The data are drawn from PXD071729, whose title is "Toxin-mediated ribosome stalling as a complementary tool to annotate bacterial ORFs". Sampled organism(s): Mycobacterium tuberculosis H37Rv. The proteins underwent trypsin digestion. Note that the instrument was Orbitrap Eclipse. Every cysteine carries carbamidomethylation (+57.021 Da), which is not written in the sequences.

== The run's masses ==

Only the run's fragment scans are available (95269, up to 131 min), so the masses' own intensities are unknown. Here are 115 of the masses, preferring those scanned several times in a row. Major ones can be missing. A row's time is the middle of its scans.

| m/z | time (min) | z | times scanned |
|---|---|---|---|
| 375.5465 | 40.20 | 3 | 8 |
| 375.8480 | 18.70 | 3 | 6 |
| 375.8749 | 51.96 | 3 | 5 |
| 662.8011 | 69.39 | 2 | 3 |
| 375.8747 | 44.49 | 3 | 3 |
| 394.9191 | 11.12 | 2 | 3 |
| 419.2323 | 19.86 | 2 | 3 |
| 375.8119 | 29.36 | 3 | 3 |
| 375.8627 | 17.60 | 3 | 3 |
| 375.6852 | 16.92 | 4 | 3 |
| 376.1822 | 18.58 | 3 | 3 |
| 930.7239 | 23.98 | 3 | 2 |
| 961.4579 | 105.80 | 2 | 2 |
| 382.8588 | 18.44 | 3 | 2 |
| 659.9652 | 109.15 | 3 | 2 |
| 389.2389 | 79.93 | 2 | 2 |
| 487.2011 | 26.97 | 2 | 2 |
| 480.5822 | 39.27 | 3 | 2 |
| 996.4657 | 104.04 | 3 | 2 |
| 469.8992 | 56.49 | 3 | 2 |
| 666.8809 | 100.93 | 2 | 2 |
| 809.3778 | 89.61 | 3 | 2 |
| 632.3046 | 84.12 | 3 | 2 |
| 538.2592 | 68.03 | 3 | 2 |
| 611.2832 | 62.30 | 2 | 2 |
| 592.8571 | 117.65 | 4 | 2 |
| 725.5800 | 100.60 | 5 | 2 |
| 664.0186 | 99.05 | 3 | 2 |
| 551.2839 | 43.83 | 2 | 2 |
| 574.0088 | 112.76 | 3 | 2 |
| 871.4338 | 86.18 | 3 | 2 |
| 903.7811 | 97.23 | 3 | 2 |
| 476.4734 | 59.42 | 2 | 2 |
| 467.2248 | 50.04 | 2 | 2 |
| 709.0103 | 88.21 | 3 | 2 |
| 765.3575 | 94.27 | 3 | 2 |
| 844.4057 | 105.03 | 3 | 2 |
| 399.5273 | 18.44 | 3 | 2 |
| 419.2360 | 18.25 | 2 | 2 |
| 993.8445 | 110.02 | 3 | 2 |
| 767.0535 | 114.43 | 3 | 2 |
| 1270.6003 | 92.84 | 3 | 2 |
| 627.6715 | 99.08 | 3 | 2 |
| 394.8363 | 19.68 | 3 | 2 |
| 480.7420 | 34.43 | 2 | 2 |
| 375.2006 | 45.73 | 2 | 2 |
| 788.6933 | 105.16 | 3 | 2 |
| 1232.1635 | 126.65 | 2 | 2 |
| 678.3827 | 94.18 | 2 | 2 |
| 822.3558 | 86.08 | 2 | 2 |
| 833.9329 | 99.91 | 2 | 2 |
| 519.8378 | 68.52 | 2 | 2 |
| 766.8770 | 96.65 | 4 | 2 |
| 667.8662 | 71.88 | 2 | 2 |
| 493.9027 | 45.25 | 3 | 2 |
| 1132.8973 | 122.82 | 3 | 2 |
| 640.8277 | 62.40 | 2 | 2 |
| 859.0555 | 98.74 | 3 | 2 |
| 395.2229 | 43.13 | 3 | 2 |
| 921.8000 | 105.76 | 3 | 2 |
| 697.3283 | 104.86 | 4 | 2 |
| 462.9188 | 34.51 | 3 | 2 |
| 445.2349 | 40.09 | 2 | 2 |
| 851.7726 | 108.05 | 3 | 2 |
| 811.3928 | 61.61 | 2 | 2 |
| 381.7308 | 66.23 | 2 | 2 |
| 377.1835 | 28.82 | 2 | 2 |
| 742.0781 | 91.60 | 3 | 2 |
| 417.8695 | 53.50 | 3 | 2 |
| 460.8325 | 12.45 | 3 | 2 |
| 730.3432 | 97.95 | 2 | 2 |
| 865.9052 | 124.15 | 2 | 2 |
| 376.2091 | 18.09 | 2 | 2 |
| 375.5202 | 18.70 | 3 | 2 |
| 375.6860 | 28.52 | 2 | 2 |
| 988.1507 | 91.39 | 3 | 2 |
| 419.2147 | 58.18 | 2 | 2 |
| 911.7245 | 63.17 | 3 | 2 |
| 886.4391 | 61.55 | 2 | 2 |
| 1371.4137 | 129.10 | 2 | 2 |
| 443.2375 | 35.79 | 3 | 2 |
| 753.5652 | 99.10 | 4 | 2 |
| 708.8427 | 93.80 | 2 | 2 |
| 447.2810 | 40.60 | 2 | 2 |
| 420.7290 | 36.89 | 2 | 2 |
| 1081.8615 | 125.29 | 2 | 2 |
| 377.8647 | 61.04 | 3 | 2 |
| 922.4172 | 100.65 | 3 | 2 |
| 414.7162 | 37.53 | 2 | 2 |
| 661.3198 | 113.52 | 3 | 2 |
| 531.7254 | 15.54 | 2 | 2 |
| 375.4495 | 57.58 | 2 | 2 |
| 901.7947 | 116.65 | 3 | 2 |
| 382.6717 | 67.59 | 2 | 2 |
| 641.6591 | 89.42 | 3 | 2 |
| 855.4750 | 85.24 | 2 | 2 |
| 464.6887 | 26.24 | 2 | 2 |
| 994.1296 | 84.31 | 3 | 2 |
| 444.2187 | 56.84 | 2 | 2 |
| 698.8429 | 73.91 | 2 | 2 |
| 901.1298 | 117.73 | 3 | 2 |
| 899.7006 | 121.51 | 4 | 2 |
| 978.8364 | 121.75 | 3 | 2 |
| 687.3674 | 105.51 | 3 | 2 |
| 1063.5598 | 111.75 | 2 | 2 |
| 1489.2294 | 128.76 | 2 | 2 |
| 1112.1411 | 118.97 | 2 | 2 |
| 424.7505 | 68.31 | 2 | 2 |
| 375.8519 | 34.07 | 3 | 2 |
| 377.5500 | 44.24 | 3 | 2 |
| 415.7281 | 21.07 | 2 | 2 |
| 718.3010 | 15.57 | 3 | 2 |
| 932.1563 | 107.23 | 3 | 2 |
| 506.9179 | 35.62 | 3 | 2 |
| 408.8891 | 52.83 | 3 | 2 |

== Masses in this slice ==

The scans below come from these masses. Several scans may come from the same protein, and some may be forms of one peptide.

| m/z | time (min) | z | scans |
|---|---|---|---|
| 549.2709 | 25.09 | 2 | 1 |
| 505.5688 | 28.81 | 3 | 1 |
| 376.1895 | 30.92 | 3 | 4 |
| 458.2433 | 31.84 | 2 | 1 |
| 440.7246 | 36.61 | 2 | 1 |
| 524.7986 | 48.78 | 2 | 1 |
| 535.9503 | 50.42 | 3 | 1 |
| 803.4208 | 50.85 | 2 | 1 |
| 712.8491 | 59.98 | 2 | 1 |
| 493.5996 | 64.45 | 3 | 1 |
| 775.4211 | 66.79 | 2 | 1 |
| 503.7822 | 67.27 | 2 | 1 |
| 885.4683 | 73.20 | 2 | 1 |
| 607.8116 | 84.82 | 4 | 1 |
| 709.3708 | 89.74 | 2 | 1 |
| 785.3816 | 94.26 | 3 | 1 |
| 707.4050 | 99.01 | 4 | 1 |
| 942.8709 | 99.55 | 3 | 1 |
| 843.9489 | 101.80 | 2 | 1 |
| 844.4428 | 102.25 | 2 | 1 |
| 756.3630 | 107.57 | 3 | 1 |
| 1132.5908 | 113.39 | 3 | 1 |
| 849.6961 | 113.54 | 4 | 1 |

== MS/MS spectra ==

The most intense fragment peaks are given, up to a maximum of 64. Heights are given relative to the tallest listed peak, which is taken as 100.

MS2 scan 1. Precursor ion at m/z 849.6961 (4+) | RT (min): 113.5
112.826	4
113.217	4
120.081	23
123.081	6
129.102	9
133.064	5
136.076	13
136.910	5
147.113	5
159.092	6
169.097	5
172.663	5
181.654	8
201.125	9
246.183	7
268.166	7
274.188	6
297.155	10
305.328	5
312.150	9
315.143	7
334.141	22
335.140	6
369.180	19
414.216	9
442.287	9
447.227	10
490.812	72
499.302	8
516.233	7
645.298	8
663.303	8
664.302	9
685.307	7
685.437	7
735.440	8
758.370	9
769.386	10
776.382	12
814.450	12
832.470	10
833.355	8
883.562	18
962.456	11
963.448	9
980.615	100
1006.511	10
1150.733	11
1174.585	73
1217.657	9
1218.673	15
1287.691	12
Marked peaks: [(147.113, "y1 +K"), (246.183, "y2 +V"), (883.562, "y9"), (442.287, "y9^2"), (980.615, "y10 +P"), (490.812, "y10^2"), (1150.733, "y12 +GL"), (1217.657, "y26^2"), (334.141, "b3 +ADF"), (447.227, "b4 +L"), (663.303, "b6 +SE"), (776.382, "b7 +L"), (962.456, "b9 +DA"), (129.102, "y1-H2O"), (645.298, "b6-H2O"), (758.370, "b7-H2O"), (169.097, "int AP"), (201.125, "int LS"), (268.166, "int GLP"), (297.155, "int PAQ"), (120.081, "immonium F")]
What it could be:
1. ADFLSELDAPAQAGTESAVSGVEGLPPGSALLVVK 0.90
Source protein: Glycogen accumulation regulator GarA (garA, P9WJA9)

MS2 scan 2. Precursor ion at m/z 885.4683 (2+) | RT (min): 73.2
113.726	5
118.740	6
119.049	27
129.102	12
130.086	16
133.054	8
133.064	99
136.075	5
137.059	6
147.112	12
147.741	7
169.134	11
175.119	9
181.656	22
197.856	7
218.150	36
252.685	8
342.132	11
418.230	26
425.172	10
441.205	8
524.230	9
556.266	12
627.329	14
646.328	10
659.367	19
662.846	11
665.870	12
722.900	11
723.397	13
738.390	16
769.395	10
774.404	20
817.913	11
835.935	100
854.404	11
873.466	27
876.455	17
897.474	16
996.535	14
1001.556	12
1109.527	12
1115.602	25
Marked peaks: [(147.112, "y1 +K"), (218.150, "y2 +A"), (418.230, "y4 +AE"), (659.367, "y7 +AAV"), (774.404, "y8 +D"), (873.466, "y9 +V"), (1001.556, "y10 +K"), (1115.602, "y11 +N"), (722.900, "y14^2 +DTL"), (835.935, "y16^2 +PE"), (441.205, "b4"), (897.474, "b8"), (996.535, "b9 +V"), (627.329, "b12^2 +DAA"), (129.102, "y1-H2O"), (130.086, "y1-NH3"), (524.230, "b5-H2O"), (169.134, "a2"), (876.455, "parent-H2O^2"), (342.132, "int PED"), (723.397, "y14^2 iso1")]
What it could be:
1. VPEDTLNKVDAAVAEAK 0.99
Source protein: Chaperone protein DnaK (dnaK, P9WMJ9)

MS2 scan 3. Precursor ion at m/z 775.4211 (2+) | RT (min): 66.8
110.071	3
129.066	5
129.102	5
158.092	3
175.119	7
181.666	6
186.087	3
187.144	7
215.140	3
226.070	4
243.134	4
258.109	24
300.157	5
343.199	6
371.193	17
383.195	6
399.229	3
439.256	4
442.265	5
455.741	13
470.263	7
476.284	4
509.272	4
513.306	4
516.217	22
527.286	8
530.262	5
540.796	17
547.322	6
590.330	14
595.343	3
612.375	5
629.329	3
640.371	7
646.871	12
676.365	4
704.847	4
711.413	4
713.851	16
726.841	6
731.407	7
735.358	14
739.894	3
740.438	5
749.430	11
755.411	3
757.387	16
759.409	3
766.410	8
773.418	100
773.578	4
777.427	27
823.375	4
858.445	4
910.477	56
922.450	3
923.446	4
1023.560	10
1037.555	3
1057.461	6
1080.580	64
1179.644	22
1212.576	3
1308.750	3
Marked peaks: [(175.119, "y1 +R"), (476.284, "y4 +TIS"), (547.322, "y5 +A"), (676.365, "y6 +E"), (773.418, "y7 +P"), (910.477, "y8 +H"), (455.741, "y8^2"), (1023.560, "y9 +L"), (1080.580, "y10 +G"), (540.796, "y10^2"), (1179.644, "y11 +V"), (590.330, "y11^2"), (646.871, "y12^2 +L"), (129.066, "b2 +AG"), (258.109, "b3 +E"), (371.193, "b4 +L"), (470.263, "b5 +V"), (527.286, "b6 +G"), (640.371, "b7 +L"), (777.427, "b8 +H"), (158.092, "y1-NH3"), (755.411, "y7-H2O"), (509.272, "b6-H2O"), (759.409, "b8-H2O"), (343.199, "a4"), (442.265, "a5"), (612.375, "a7"), (749.430, "a8"), (766.410, "parent-H2O^2"), (187.144, "int TI-CO"), (215.140, "int TI"), (243.134, "int EL"), (300.157, "int GEL"), (110.071, "immonium H")]
What it could be:
1. AGELVGLHPEATISR 0.99
Source protein: Possible acyltransferase (Rv3814c, O07809)

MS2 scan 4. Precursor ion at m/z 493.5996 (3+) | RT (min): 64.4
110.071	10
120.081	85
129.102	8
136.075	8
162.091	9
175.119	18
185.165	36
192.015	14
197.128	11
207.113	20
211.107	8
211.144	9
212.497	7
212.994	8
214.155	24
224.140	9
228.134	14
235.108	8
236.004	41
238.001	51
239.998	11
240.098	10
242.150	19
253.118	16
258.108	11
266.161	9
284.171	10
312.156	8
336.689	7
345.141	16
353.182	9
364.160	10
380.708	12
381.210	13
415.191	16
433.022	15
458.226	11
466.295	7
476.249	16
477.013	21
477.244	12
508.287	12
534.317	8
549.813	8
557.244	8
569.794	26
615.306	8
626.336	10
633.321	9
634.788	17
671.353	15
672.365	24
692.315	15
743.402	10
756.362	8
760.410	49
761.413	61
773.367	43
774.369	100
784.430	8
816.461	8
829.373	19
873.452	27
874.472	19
Marked peaks: [(175.119, "y1 +R"), (692.315, "y7"), (829.373, "y8 +H"), (415.191, "y8^2"), (569.794, "y11^2 +PLV"), (626.336, "y12^2 +L"), (228.134, "b2 +VQ"), (211.107, "b2-NH3"), (110.071, "immonium H")]
What it could be:
1. VQLPLVHCGGAATR 0.90
Source protein: Antitoxin VapB41 (vapB41, P9WJ21)

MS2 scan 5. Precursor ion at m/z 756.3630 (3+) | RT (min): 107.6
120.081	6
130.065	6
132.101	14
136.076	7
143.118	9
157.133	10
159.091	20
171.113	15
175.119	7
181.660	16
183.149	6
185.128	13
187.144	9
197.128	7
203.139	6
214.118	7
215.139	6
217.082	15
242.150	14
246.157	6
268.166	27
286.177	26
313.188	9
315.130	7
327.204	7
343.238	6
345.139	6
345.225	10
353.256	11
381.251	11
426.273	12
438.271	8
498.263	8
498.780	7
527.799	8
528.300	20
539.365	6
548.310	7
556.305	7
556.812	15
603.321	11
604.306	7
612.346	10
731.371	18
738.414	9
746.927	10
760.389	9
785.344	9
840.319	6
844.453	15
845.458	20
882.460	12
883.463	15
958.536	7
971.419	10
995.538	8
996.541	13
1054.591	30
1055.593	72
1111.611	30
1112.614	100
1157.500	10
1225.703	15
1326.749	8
Marked peaks: [(132.101, "y1 +L"), (203.139, "y2 +A"), (785.344, "y8"), (971.419, "y9 +W"), (1157.500, "y10 +W"), (171.113, "b2 +VA"), (242.150, "b3 +A"), (313.188, "b4 +A"), (426.273, "b5 +L"), (143.118, "a2"), (159.091, "immonium W")]
What it could be:
1. VAAALLDQEAQWWSGHDDAAL 0.99
Source protein: Antitoxin VapB41 (vapB41, P9WJ21)
Apparently also in the isolation window: LATLGPLLQDLEAR, 2+, precursor 755.44. Ions: y1 175.119, b2 185.128, y2 246.157, b3 286.177, y6 731.371, y7 844.453, y9 1054.591, y10 1111.611

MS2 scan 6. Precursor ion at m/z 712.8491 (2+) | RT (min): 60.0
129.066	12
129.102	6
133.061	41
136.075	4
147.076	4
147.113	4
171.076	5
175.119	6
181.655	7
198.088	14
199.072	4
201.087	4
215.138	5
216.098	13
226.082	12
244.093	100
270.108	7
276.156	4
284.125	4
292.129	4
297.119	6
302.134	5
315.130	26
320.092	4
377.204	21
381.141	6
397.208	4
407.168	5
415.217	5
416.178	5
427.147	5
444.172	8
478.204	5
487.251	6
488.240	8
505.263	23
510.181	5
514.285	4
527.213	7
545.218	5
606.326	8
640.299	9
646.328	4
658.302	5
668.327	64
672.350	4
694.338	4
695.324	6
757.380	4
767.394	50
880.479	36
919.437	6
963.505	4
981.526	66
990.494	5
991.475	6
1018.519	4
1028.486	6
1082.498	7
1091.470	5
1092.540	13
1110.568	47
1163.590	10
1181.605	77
Marked peaks: [(147.113, "y1 +K"), (276.156, "y2 +E"), (377.204, "y3 +T"), (505.263, "y4 +Q"), (668.327, "y5 +Y"), (767.394, "y6 +V"), (880.479, "y7 +L"), (981.526, "y8 +T"), (1110.568, "y9 +E"), (1181.605, "y10 +A"), (244.093, "b2 +N(deam)Q"), (315.130, "b3 +A"), (444.172, "b4 +E"), (545.218, "b5 +T"), (658.302, "b6 +L"), (757.380, "b7 +V"), (129.102, "y1-H2O"), (487.251, "y4-H2O"), (488.240, "y4-NH3"), (1163.590, "y10-H2O"), (646.328, "y11-H2O^2"), (226.082, "b2-H2O"), (297.119, "b3-H2O"), (427.147, "b4-NH3"), (527.213, "b5-H2O"), (640.299, "b6-H2O"), (216.098, "a2"), (416.178, "a4"), (201.087, "int AE"), (215.138, "int TL"), (284.125, "int AET-H2O"), (292.129, "int YQ"), (302.134, "int AET"), (415.217, "int AETL"), (136.075, "immonium Y")]
What it could be:
1. N(deam)QAETLVYQTEK 0.90
2. NQ(deam)AETLVYQTEK 0.10
Source protein: Chaperone protein DnaK (dnaK, P9WMJ9)

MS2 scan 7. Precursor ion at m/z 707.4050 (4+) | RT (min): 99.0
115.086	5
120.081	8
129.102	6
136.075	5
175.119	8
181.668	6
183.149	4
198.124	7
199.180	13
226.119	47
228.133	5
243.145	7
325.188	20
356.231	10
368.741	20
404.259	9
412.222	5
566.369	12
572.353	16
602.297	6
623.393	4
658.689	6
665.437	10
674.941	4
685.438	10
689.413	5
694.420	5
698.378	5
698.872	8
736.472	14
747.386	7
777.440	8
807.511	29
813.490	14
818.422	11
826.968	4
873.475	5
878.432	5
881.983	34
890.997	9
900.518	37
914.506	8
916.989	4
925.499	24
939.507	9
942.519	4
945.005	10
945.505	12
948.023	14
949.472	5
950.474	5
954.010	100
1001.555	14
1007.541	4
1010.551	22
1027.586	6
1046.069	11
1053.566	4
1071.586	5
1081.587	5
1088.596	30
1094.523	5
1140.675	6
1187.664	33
Marked peaks: [(175.119, "y1 +R"), (572.353, "y5"), (685.438, "y6 +L"), (813.490, "y7 +Q"), (881.983, "y16^2"), (925.499, "y17^2 +S"), (954.010, "y18^2 +G"), (1010.551, "y19^2 +I"), (1046.069, "y20^2 +A"), (1081.587, "y21^2 +A"), (1187.664, "y23^2 +IV"), (243.145, "b2 +NK"), (356.231, "b3 +I"), (566.369, "b5 +PI"), (665.437, "b6 +V"), (736.472, "b7 +A"), (368.741, "b7^2"), (807.511, "b8 +A"), (404.259, "b8^2"), (1071.586, "b21^2"), (873.475, "y16-NH3^2"), (916.989, "y17-NH3^2"), (945.005, "y18-H2O^2"), (945.505, "y18-NH3^2"), (1001.555, "y19-H2O^2"), (226.119, "b2-NH3"), (228.133, "int LN")]
What it could be:
1. NKIPIVAAIGSPVRPEGNAEQLNAVLR 0.99
Source protein: Possible acyltransferase (Rv3814c, O07809)

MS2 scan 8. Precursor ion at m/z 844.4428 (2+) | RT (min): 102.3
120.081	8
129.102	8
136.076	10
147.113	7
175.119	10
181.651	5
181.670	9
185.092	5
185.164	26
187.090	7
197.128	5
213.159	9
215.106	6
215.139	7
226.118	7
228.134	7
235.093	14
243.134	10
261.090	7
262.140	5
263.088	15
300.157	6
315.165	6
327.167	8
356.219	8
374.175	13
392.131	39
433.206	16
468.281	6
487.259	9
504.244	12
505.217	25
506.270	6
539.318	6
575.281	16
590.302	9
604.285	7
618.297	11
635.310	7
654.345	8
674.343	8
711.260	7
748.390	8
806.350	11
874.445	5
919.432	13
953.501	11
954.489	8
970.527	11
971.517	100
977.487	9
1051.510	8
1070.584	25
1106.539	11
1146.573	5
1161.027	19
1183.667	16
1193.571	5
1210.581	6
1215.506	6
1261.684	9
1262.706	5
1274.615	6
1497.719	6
Marked peaks: [(147.113, "y1 +K"), (262.140, "y2 +N(deam)"), (433.206, "y4 +NG"), (504.244, "y5 +A"), (575.281, "y6 +A"), (674.343, "y7 +V"), (971.517, "y10 +PSI"), (1070.584, "y11 +V"), (1183.667, "y12 +L"), (263.088, "b2 +MM"), (392.131, "b3 +E"), (505.217, "b4 +I"), (618.297, "b5 +L"), (129.102, "y1-H2O"), (953.501, "y10-H2O"), (954.489, "y10-NH3"), (235.093, "a2"), (590.302, "a5"), (185.092, "int PS"), (185.164, "int LV-CO"), (197.128, "int VP"), (213.159, "int LV"), (215.139, "int EI-CO"), (243.134, "int EI"), (261.090, "int ME"), (356.219, "int EIL"), (374.175, "int MEI"), (468.281, "int PSIVA"), (487.259, "int MEIL"), (539.318, "int PSIVAA")]
What it could be:
1. MMEILVPSIVAANGN(deam)K 0.80
2. MMEILVPSIVAAN(deam)GNK 0.20
Source protein: Possible acyltransferase (Rv3814c, O07809)

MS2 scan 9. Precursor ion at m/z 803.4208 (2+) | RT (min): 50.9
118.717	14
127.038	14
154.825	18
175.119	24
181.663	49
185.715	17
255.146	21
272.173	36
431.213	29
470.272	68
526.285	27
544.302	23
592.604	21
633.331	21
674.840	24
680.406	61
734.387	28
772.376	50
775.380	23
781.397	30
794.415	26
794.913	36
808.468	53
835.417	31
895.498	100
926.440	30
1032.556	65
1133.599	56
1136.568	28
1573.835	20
Marked peaks: [(175.119, "y1 +R"), (272.173, "y2 +P"), (470.272, "y4 +PT"), (680.406, "y6 +PI"), (808.468, "y8 +GA"), (895.498, "y9 +S"), (1032.556, "y10 +H"), (1133.599, "y11 +T"), (674.840, "y13^2 +SQ"), (926.440, "b10"), (1136.568, "b12 +PI"), (255.146, "y2-NH3"), (794.415, "parent-H2O^2"), (794.913, "parent-NH3^2")]
What it could be:
1. SGLSQTHSGAPIPTPR 0.99
Source protein: Antitoxin VapB41 (vapB41, P9WJ21)

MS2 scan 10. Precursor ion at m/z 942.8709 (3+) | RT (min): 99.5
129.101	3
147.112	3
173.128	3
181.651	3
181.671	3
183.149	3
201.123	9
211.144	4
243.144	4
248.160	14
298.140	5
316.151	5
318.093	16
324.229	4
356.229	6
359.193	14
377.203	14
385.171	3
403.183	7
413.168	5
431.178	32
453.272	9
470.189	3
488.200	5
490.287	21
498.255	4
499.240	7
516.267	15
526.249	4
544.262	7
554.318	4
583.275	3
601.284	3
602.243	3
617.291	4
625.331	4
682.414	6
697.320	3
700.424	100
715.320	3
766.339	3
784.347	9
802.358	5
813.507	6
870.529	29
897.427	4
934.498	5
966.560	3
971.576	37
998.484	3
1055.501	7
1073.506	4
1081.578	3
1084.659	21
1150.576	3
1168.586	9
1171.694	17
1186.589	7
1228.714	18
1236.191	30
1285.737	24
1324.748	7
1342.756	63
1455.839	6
Same neutral mass as scan 7, at another charge. The peaks in common include scan 7's b2, b3 and y21^2.
Marked peaks: [(1081.578, "y21^2"), (1236.191, "y24^2 +PIV"), (243.144, "b2 +NK"), (356.229, "b3 +I"), (700.424, "b14-NH3^2"), (324.229, "int IPI")]
What it could be:
1. NKIPIVAAIGSPVRPEGNAEQLNAVLR 0.60
2. none of these 0.40
Source protein: Possible acyltransferase (Rv3814c, O07809), if the peptide is right
Apparently also in the isolation window: LSDDLGGGSLTGLPIIETK, 2+, precursor 943.51. Ions: y1 147.112, b2 201.123, y2 248.160, b3 316.151, y3 377.203, b4 431.178, y4 490.287, b5 544.262, b6 601.284, b8 715.320, b9 802.358, y7 813.507, y8 870.529, y9 971.576, b12 1073.506, y10 1084.659, y11 1171.694, b13 1186.589, y12 1228.714, y13 1285.737, y14 1342.756, y15 1455.839

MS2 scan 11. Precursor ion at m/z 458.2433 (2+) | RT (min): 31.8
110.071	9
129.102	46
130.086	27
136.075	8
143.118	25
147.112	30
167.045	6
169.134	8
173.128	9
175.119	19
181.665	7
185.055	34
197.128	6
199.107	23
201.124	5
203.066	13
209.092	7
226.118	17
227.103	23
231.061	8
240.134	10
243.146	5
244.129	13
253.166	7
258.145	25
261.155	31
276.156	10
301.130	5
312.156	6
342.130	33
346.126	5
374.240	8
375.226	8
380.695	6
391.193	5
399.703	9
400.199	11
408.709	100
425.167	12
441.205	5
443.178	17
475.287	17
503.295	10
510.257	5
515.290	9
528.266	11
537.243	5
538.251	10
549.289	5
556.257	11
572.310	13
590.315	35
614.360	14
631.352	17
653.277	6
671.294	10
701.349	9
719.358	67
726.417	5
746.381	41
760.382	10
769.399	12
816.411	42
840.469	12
Against scan 2, the neutral mass is about 854.45 Da lighter. The peaks in common include scan 2's y1. Shifted by that mass, divided by the ion's charge: that scan's y11 to 261.155 (y2 here), y16^2 to 408.709 (y7^2 here).
Marked peaks: [(147.112, "y1 +K"), (261.155, "y2 +N"), (374.240, "y3 +L"), (475.287, "y4 +T"), (590.315, "y5 +D"), (719.358, "y6 +E"), (816.411, "y7 +P"), (408.709, "y7^2"), (197.128, "b2 +VP"), (129.102, "y1-H2O"), (130.086, "y1-NH3"), (243.146, "y2-H2O"), (244.129, "y2-NH3"), (572.310, "y5-H2O"), (701.349, "y6-H2O"), (399.703, "y7-H2O^2"), (400.199, "y7-NH3^2"), (169.134, "a2"), (199.107, "int PE-CO"), (209.092, "int PE-H2O"), (227.103, "int PE"), (342.130, "int PED"), (346.126, "int EDT"), (443.178, "int PEDT")]
What it could be:
1. VPEDTLNK 0.99
Source protein: Chaperone protein DnaK (dnaK, P9WMJ9)

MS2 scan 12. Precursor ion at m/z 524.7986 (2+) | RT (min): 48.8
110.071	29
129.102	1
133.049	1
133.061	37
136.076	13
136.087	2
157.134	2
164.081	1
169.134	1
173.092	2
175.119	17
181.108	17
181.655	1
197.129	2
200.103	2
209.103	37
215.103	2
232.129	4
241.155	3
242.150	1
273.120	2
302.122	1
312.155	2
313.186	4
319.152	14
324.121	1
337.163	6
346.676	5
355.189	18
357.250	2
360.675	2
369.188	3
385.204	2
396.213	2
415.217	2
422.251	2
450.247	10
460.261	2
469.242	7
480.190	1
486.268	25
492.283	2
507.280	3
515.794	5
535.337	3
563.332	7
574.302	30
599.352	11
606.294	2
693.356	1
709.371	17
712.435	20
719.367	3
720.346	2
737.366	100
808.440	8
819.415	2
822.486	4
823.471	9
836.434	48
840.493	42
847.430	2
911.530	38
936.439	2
Marked peaks: [(175.119, "y1 +R"), (486.268, "y4 +PVD"), (599.352, "y5 +I"), (712.435, "y6 +L"), (840.493, "y7 +Q"), (911.530, "y8 +A"), (209.103, "b2 +HA"), (337.163, "b3 +Q"), (450.247, "b4 +L"), (563.332, "b5 +I"), (273.120, "y2-NH3"), (469.242, "y4-NH3"), (822.486, "y7-H2O"), (823.471, "y7-NH3"), (319.152, "b3-H2O"), (181.108, "a2"), (422.251, "a4"), (535.337, "a5"), (515.794, "parent-H2O^2"), (169.134, "int PV-CO"), (197.129, "int PV"), (200.103, "int AQ"), (215.103, "int VD"), (242.150, "int QL"), (312.155, "int PVD"), (313.186, "int AQL"), (110.071, "immonium H")]
What it could be:
1. HAQLIPVDR 0.99
Source protein: Possible acyltransferase (Rv3814c, O07809)

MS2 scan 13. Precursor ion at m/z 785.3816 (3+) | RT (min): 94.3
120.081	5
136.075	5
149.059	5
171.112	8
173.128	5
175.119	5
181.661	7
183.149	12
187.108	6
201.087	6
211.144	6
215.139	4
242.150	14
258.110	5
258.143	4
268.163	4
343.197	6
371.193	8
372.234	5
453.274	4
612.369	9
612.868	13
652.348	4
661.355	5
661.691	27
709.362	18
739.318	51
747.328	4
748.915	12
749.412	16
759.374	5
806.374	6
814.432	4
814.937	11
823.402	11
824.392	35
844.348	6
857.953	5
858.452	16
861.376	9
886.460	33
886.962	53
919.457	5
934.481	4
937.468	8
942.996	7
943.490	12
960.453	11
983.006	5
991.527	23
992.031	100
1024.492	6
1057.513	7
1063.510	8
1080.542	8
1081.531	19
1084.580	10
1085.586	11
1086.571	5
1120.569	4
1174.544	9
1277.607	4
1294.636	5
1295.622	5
Marked peaks: [(175.119, "y1 +R"), (652.348, "y5"), (709.362, "y6 +G"), (824.392, "y7 +N(deam)"), (937.468, "y8 +L"), (1024.492, "y9 +S"), (1081.531, "y10 +G"), (1295.622, "y12 +DV"), (747.328, "b6"), (861.376, "b7 +N"), (960.453, "b8 +V"), (1174.544, "b10 +VD"), (806.374, "y7-H2O"), (919.457, "y8-H2O"), (1063.510, "y10-H2O"), (1277.607, "y12-H2O"), (844.348, "b7-NH3"), (215.139, "a2"), (258.143, "int GSL"), (371.193, "int VDVG"), (120.081, "immonium F"), (136.075, "immonium Y")]
What it could be:
1. LENNEFNVVDVGSLN(deam)GTYVNR 0.99
Source protein: Glycogen accumulation regulator GarA (garA, P9WJA9)

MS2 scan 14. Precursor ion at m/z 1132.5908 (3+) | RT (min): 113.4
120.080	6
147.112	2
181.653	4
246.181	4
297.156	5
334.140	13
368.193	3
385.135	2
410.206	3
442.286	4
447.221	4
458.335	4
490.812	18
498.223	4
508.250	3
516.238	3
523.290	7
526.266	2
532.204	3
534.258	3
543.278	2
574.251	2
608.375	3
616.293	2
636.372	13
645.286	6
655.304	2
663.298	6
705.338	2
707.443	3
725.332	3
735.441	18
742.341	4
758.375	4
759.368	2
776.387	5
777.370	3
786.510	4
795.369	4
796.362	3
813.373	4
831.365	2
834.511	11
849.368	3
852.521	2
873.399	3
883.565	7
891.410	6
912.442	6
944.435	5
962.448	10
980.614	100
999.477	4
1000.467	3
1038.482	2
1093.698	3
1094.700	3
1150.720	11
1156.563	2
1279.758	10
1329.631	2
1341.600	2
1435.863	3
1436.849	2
The same neutral mass as scan 1, at another charge and at about the same time. Recurring here: that scan's b9, y1, y2, y9, y9^2, y10, y10^2 and y12.
Marked peaks: [(147.112, "y1 +K"), (246.181, "y2 +V"), (458.335, "y4 +LV"), (786.510, "y8"), (883.565, "y9 +P"), (442.286, "y9^2"), (980.614, "y10 +P"), (490.812, "y10^2"), (1093.698, "y11 +L"), (1150.720, "y12 +G"), (1279.758, "y13 +E"), (1435.863, "y15 +GV"), (334.140, "b3 +ADF"), (447.221, "b4 +L"), (534.258, "b5 +S"), (663.298, "b6 +E"), (776.387, "b7 +L"), (891.410, "b8 +D"), (962.448, "b9 +A"), (1329.631, "b13"), (645.286, "b6-H2O"), (758.375, "b7-H2O"), (873.399, "b8-H2O"), (944.435, "b9-H2O"), (297.156, "int PAQ"), (368.193, "int APAQ"), (410.206, "int PPGSA"), (523.290, "int PPGSAL"), (526.266, "int PAQAGT"), (120.080, "immonium F"), (1094.700, "y11 iso1")]
What it could be:
1. ADFLSELDAPAQAGTESAVSGVEGLPPGSALLVVK 0.99
Source protein: Glycogen accumulation regulator GarA (garA, P9WJA9)

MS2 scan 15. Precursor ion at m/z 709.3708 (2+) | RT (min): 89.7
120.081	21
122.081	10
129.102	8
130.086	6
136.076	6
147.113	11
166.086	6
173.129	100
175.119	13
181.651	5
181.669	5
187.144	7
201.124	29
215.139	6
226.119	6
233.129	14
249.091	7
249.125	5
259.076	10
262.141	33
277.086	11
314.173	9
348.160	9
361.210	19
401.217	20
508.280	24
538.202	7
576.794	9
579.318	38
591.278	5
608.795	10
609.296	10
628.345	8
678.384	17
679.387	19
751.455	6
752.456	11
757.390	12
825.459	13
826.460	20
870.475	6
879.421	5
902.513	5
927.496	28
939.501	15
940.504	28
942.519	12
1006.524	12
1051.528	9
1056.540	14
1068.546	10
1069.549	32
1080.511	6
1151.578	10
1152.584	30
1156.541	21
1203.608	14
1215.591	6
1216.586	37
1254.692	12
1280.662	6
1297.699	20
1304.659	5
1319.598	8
Marked peaks: [(175.119, "y1 +R"), (401.217, "y3 +PE"), (628.345, "y5 +NI"), (757.390, "y6 +E"), (870.475, "y7 +L"), (927.496, "y8 +G"), (1056.540, "y9 +E"), (1203.608, "y10 +F"), (1304.659, "y11 +T"), (215.139, "b2 +IT"), (187.144, "a2"), (120.081, "immonium F")]
What it could be:
1. ITFEGLENIPER 0.99
Source protein: Possible acyltransferase (Rv3814c, O07809)
Apparently also in the isolation window: TVM(ox)ENFVAFVDK, 2+, precursor 708.35. Ions: y1 147.113, b2 201.124, y2 262.141, b3 348.160, y3 361.210, y4 508.280, y5 579.318, y6 678.384, y7 825.459, y8 939.501, y9 1068.546

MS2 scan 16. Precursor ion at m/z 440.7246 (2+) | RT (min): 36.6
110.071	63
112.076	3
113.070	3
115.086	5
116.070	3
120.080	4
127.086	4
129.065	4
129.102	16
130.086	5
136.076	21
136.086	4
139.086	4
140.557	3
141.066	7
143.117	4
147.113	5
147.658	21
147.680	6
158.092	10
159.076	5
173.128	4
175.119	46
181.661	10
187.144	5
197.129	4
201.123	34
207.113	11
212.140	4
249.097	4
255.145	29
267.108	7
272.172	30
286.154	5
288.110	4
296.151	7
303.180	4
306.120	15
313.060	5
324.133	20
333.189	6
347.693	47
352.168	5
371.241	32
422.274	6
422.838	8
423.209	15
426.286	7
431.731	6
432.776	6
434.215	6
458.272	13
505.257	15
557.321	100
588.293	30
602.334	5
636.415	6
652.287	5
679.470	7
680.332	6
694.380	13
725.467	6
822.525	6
Marked peaks: [(175.119, "y1 +R"), (272.172, "y2 +P"), (371.241, "y3 +V"), (557.321, "y4 +W"), (694.380, "y5 +H"), (347.693, "y5^2"), (324.133, "b3 +GEH"), (158.092, "y1-NH3"), (255.145, "y2-NH3"), (306.120, "b3-H2O"), (159.076, "a2"), (197.129, "int VP"), (249.097, "int EH-H2O"), (267.108, "int EH"), (286.154, "int WV"), (110.071, "immonium H")]
What it could be:
1. GEHWVPR 0.99
Source protein: Possible acyltransferase (Rv3814c, O07809)

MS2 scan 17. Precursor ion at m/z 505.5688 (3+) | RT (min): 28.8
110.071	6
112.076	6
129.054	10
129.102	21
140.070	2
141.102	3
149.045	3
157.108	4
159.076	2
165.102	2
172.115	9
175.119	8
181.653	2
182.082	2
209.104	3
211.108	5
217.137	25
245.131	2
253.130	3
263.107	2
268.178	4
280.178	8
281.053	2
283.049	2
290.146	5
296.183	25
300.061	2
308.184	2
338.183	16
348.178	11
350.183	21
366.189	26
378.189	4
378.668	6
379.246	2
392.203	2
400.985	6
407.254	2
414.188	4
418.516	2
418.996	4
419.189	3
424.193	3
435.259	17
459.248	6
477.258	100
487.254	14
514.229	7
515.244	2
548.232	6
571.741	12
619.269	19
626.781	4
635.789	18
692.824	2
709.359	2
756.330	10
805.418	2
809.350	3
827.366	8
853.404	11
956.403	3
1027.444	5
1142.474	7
Marked peaks: [(175.119, "y1 +R"), (290.146, "y2 +D"), (419.189, "y3 +E"), (548.232, "y4 +E"), (619.269, "y5 +A"), (756.330, "y6 +H"), (378.668, "y6^2"), (827.366, "y7 +A"), (414.188, "y7^2"), (956.403, "y8 +E"), (1027.444, "y9 +A"), (514.229, "y9^2"), (1142.474, "y10 +D"), (571.741, "y10^2"), (635.789, "y11^2 +K"), (424.193, "y11^3"), (245.131, "b2 +MI"), (157.108, "y1-H2O"), (809.350, "y7-H2O"), (626.781, "y11-H2O^2"), (217.137, "a2"), (110.071, "immonium H")]
What it could be:
1. MIKDAEAHAEEDR 0.99
Source protein: Chaperone protein DnaK (dnaK, P9WMJ9)

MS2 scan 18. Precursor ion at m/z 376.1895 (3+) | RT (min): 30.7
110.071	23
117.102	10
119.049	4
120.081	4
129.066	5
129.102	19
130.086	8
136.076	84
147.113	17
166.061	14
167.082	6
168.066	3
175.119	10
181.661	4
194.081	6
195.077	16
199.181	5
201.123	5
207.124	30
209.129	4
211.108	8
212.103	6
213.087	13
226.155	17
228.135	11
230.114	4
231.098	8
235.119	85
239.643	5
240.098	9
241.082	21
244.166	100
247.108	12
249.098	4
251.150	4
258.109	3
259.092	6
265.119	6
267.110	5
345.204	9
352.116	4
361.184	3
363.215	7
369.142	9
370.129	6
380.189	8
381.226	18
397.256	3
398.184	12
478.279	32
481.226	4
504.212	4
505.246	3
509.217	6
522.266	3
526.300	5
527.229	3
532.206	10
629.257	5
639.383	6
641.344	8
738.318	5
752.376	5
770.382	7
Marked peaks: [(147.113, "y1 +K"), (244.166, "y2 +P"), (381.226, "y3 +H"), (478.279, "y4 +P"), (239.643, "y4^2"), (641.344, "y5 +Y"), (770.382, "y6 +E"), (228.135, "b2 +VQ"), (129.102, "y1-H2O"), (130.086, "y1-NH3"), (226.155, "y2-H2O"), (363.215, "y3-H2O"), (752.376, "y6-H2O"), (505.246, "y8-H2O^2"), (211.108, "b2-NH3"), (207.124, "int PH-CO"), (230.114, "int QE-CO"), (231.098, "int EE-CO"), (235.119, "int PH"), (240.098, "int QE-H2O"), (241.082, "int EE-H2O"), (258.109, "int QE"), (259.092, "int EE"), (398.184, "int YPH"), (527.229, "int EYPH"), (110.071, "immonium H"), (136.076, "immonium Y")]
What it could be:
1. VQEEYPHPK 0.99
Source protein: Possible acyltransferase (Rv3814c, O07809)

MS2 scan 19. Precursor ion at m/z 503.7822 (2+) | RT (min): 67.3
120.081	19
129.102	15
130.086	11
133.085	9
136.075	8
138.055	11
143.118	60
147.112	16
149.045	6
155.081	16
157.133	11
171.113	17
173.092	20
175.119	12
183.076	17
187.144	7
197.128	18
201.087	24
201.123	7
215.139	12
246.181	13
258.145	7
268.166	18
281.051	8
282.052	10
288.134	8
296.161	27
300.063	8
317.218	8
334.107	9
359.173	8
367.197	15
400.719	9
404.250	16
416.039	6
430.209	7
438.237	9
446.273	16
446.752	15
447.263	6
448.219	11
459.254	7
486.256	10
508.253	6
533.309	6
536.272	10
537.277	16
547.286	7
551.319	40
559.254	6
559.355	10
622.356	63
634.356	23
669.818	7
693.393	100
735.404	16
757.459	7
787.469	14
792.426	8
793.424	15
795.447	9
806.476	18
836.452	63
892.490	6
Marked peaks: [(147.112, "y1 +K"), (446.273, "y3 +WL"), (533.309, "y4 +S"), (634.356, "y5 +T"), (735.404, "y6 +T"), (836.452, "y7 +T"), (171.113, "b2 +AV"), (129.102, "y1-H2O"), (130.086, "y1-NH3"), (459.254, "y8-H2O^2"), (143.118, "a2")]
What it could be:
1. AVTTTSWLK 0.98
Source protein: Putative quercetin 2,3-dioxygenase Rv0181c (Rv0181c, P9WI85)
Apparently also in the isolation window: EAIAAFSAVK, 2+, precursor 503.78. Ions: b2 201.087, y2 246.181, y3 317.218, y4 404.250, y5 551.319, y6 622.356, y7 693.393, y8 806.476

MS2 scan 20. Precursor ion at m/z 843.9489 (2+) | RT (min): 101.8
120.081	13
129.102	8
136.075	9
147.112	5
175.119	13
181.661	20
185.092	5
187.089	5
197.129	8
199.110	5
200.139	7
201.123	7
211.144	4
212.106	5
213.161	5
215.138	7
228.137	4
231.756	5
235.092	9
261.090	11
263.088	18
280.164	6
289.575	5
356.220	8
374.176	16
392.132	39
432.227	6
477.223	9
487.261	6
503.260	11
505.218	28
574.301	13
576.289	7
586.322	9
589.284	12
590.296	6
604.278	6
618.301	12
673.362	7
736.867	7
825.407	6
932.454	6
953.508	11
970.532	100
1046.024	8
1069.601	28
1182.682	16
Marked peaks: [(147.112, "y1 +K"), (432.227, "y4 +NGN"), (503.260, "y5 +A"), (574.301, "y6 +A"), (673.362, "y7 +V"), (970.532, "y10 +PSI"), (1069.601, "y11 +V"), (1182.682, "y12 +L"), (263.088, "b2 +MM"), (392.132, "b3 +E"), (505.218, "b4 +I"), (618.301, "b5 +L"), (129.102, "y1-H2O"), (953.508, "y10-NH3"), (235.092, "a2"), (477.223, "a4"), (185.092, "int PS"), (197.129, "int VP"), (201.123, "int SI"), (213.161, "int LV"), (261.090, "int ME"), (356.220, "int EIL"), (374.176, "int MEI"), (487.261, "int MEIL")]
What it could be:
1. MMEILVPSIVAANGNK 0.99
Source protein: Possible acyltransferase (Rv3814c, O07809)

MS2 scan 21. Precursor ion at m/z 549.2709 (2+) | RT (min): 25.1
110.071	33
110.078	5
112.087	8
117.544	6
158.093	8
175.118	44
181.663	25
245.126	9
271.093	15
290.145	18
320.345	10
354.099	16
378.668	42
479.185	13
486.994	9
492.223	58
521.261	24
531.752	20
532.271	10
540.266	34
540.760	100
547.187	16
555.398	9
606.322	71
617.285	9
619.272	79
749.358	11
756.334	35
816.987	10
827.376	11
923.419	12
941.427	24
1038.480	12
Marked peaks: [(175.118, "y1 +R"), (606.322, "y6"), (941.427, "y9 +GYD"), (492.223, "b4"), (749.358, "b7 +GVT"), (923.419, "b9 +SS"), (158.093, "y1-NH3"), (245.126, "y2-NH3"), (532.271, "y5-NH3"), (540.266, "parent-H2O^2"), (540.760, "parent-NH3^2"), (112.087, "immonium R-NH3")]
What it could be:
1. RGYDGVTSSR 0.90
Source protein: Possible acyltransferase (Rv3814c, O07809)

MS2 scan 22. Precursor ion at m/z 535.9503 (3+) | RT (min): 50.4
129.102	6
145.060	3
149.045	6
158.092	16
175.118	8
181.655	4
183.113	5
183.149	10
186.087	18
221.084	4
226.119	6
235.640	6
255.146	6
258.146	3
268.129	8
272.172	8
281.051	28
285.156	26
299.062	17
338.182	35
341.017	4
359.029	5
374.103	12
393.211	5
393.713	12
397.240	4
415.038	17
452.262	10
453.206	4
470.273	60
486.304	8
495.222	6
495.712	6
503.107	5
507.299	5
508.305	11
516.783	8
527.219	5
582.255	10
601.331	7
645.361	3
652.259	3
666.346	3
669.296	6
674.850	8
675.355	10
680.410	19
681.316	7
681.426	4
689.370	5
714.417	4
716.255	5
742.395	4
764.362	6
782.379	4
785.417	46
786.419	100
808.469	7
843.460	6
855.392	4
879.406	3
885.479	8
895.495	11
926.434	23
Same neutral mass as scan 9, at another charge and at about the same time. The peaks in common include that scan's b10, y1, y2, y4, y6, y8, y9 and y13^2.
Marked peaks: [(175.118, "y1 +R"), (272.172, "y2 +P"), (470.273, "y4 +PT"), (235.640, "y4^2"), (680.410, "y6 +PI"), (808.469, "y8 +GA"), (895.495, "y9 +S"), (516.783, "y10^2 +H"), (674.850, "y13^2 +SQT"), (145.060, "b2 +SG"), (258.146, "b3 +L"), (855.392, "b9"), (926.434, "b10 +A"), (158.092, "y1-NH3"), (255.146, "y2-NH3"), (452.262, "y4-H2O"), (666.346, "y13-NH3^2"), (226.119, "int GAP"), (675.355, "y13^2 iso1")]
What it could be:
1. SGLSQTHSGAPIPTPR 0.99
Source protein: Antitoxin VapB41 (vapB41, P9WJ21)
Apparently also in the isolation window: NAVPSDLTPR, 2+, precursor 535.29. Ions: b2 186.087, b3 285.156, y4 486.304, y5 601.331, y7 785.417

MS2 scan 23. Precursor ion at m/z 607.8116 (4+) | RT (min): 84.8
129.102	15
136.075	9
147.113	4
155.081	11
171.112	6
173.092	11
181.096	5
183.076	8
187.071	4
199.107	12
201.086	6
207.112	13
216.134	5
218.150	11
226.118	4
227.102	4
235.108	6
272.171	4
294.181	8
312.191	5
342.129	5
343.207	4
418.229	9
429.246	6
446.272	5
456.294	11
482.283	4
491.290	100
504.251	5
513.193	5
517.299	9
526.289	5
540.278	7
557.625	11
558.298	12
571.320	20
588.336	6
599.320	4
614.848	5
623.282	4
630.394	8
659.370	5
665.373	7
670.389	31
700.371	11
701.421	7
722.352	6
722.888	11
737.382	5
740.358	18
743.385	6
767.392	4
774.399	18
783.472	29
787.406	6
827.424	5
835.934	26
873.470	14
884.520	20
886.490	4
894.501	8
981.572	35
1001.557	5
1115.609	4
Against scan 2, this peptide measures about 658.30 Da heavier. Recurring here: scan 2's y4, y7, y8, y9, y10, y11, y14^2 and y16^2.
Marked peaks: [(147.113, "y1 +K"), (218.150, "y2 +A"), (418.229, "y4 +AE"), (517.299, "y5 +V"), (588.336, "y6 +A"), (659.370, "y7 +A"), (774.399, "y8 +D"), (873.470, "y9 +V"), (1001.557, "y10 +K"), (1115.609, "y11 +N"), (614.848, "y12^2 +L"), (665.373, "y13^2 +T"), (722.888, "y14^2 +D"), (787.406, "y15^2 +E"), (835.934, "y16^2 +P"), (557.625, "y16^3"), (700.371, "y21^3"), (743.385, "y22^3 +E"), (201.086, "b2 +EA"), (129.102, "y1-H2O"), (827.424, "y16-NH3^2"), (183.076, "b2-H2O"), (513.193, "b6-H2O"), (740.358, "b8-H2O"), (173.092, "a2"), (342.129, "int PED")]
What it could be:
1. EAEGGSKVPEDTLNKVDAAVAEAK 0.99
Source protein: Chaperone protein DnaK (dnaK, P9WMJ9)
Apparently also in the isolation window: YAPTIVDLAPR, 2+, precursor 608.34. Ions: b2 235.108, y2 272.171, y3 343.207, y4 456.294, y5 571.320, y6 670.389, y7 783.472, y8 884.520, y9 981.572

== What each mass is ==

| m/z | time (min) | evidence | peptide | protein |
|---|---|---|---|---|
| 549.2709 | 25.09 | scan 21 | RGYDGVTSSR | Possible acyltransferase (O07809) |
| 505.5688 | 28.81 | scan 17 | MIKDAEAHAEEDR | dnaK |
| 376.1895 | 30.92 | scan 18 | VQEEYPHPK | Possible acyltransferase (O07809) |
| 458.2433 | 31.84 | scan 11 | VPEDTLNK | dnaK |
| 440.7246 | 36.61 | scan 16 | GEHWVPR | Possible acyltransferase (O07809) |
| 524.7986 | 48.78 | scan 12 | HAQLIPVDR | Possible acyltransferase (O07809) |
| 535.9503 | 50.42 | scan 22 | SGLSQTHSGAPIPTPR | vapB41 |
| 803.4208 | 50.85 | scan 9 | SGLSQTHSGAPIPTPR | vapB41 |
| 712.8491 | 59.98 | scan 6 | N(deam)QAETLVYQTEK (site uncertain) | dnaK |
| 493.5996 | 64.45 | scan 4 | VQLPLVHCGGAATR | vapB41 |
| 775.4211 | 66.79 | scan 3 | AGELVGLHPEATISR | Possible acyltransferase (O07809) |
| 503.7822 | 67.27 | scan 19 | AVTTTSWLK | Rv0181c |
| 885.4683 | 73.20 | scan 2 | VPEDTLNKVDAAVAEAK | dnaK |
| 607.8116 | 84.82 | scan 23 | EAEGGSKVPEDTLNKVDAAVAEAK | dnaK |
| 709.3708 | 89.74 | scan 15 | ITFEGLENIPER | Possible acyltransferase (O07809) |
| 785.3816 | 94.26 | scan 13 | LENNEFNVVDVGSLN(deam)GTYVNR | garA |
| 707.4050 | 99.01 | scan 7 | NKIPIVAAIGSPVRPEGNAEQLNAVLR | Possible acyltransferase (O07809) |
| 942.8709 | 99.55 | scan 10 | NKIPIVAAIGSPVRPEGNAEQLNAVLR (uncertain) | Possible acyltransferase (O07809), if the peptide is right |
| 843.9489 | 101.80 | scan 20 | MMEILVPSIVAANGNK | Possible acyltransferase (O07809) |
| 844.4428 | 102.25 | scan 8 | MMEILVPSIVAANGN(deam)K (site uncertain) | Possible acyltransferase (O07809) |
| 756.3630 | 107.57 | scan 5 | VAAALLDQEAQWWSGHDDAAL | vapB41 |
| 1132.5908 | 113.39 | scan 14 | ADFLSELDAPAQAGTESAVSGVEGLPPGSALLVVK | garA |
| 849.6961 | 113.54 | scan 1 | ADFLSELDAPAQAGTESAVSGVEGLPPGSALLVVK | garA |

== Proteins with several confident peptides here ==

- Scans 1, 13 and 14: 2 peptides of Glycogen accumulation regulator GarA (garA, P9WJA9). These scans cover residues 27-61 and 103-123 of its 162 residues.
- Scans 2, 6, 11, 17 and 23: 5 peptides of Chaperone protein DnaK (dnaK, P9WMJ9). These scans cover residues 489-501, 511-522 and 529-552 of its 625 residues.
- Scans 3, 7, 8, 12, 15, 16, 18, 20 and 21: 8 peptides of Possible acyltransferase (Rv3814c, O07809). These scans cover residues 8-35, 84-92, 108-122, 167-193, 203-218 and 245-254 of its 261 residues. Scan 10 may belong here too.
- Scans 4, 5, 9 and 22: 3 peptides of Antitoxin VapB41 (vapB41, P9WJ21). These scans cover residues 36-51, 53-66 and 75-95 of its 95 residues.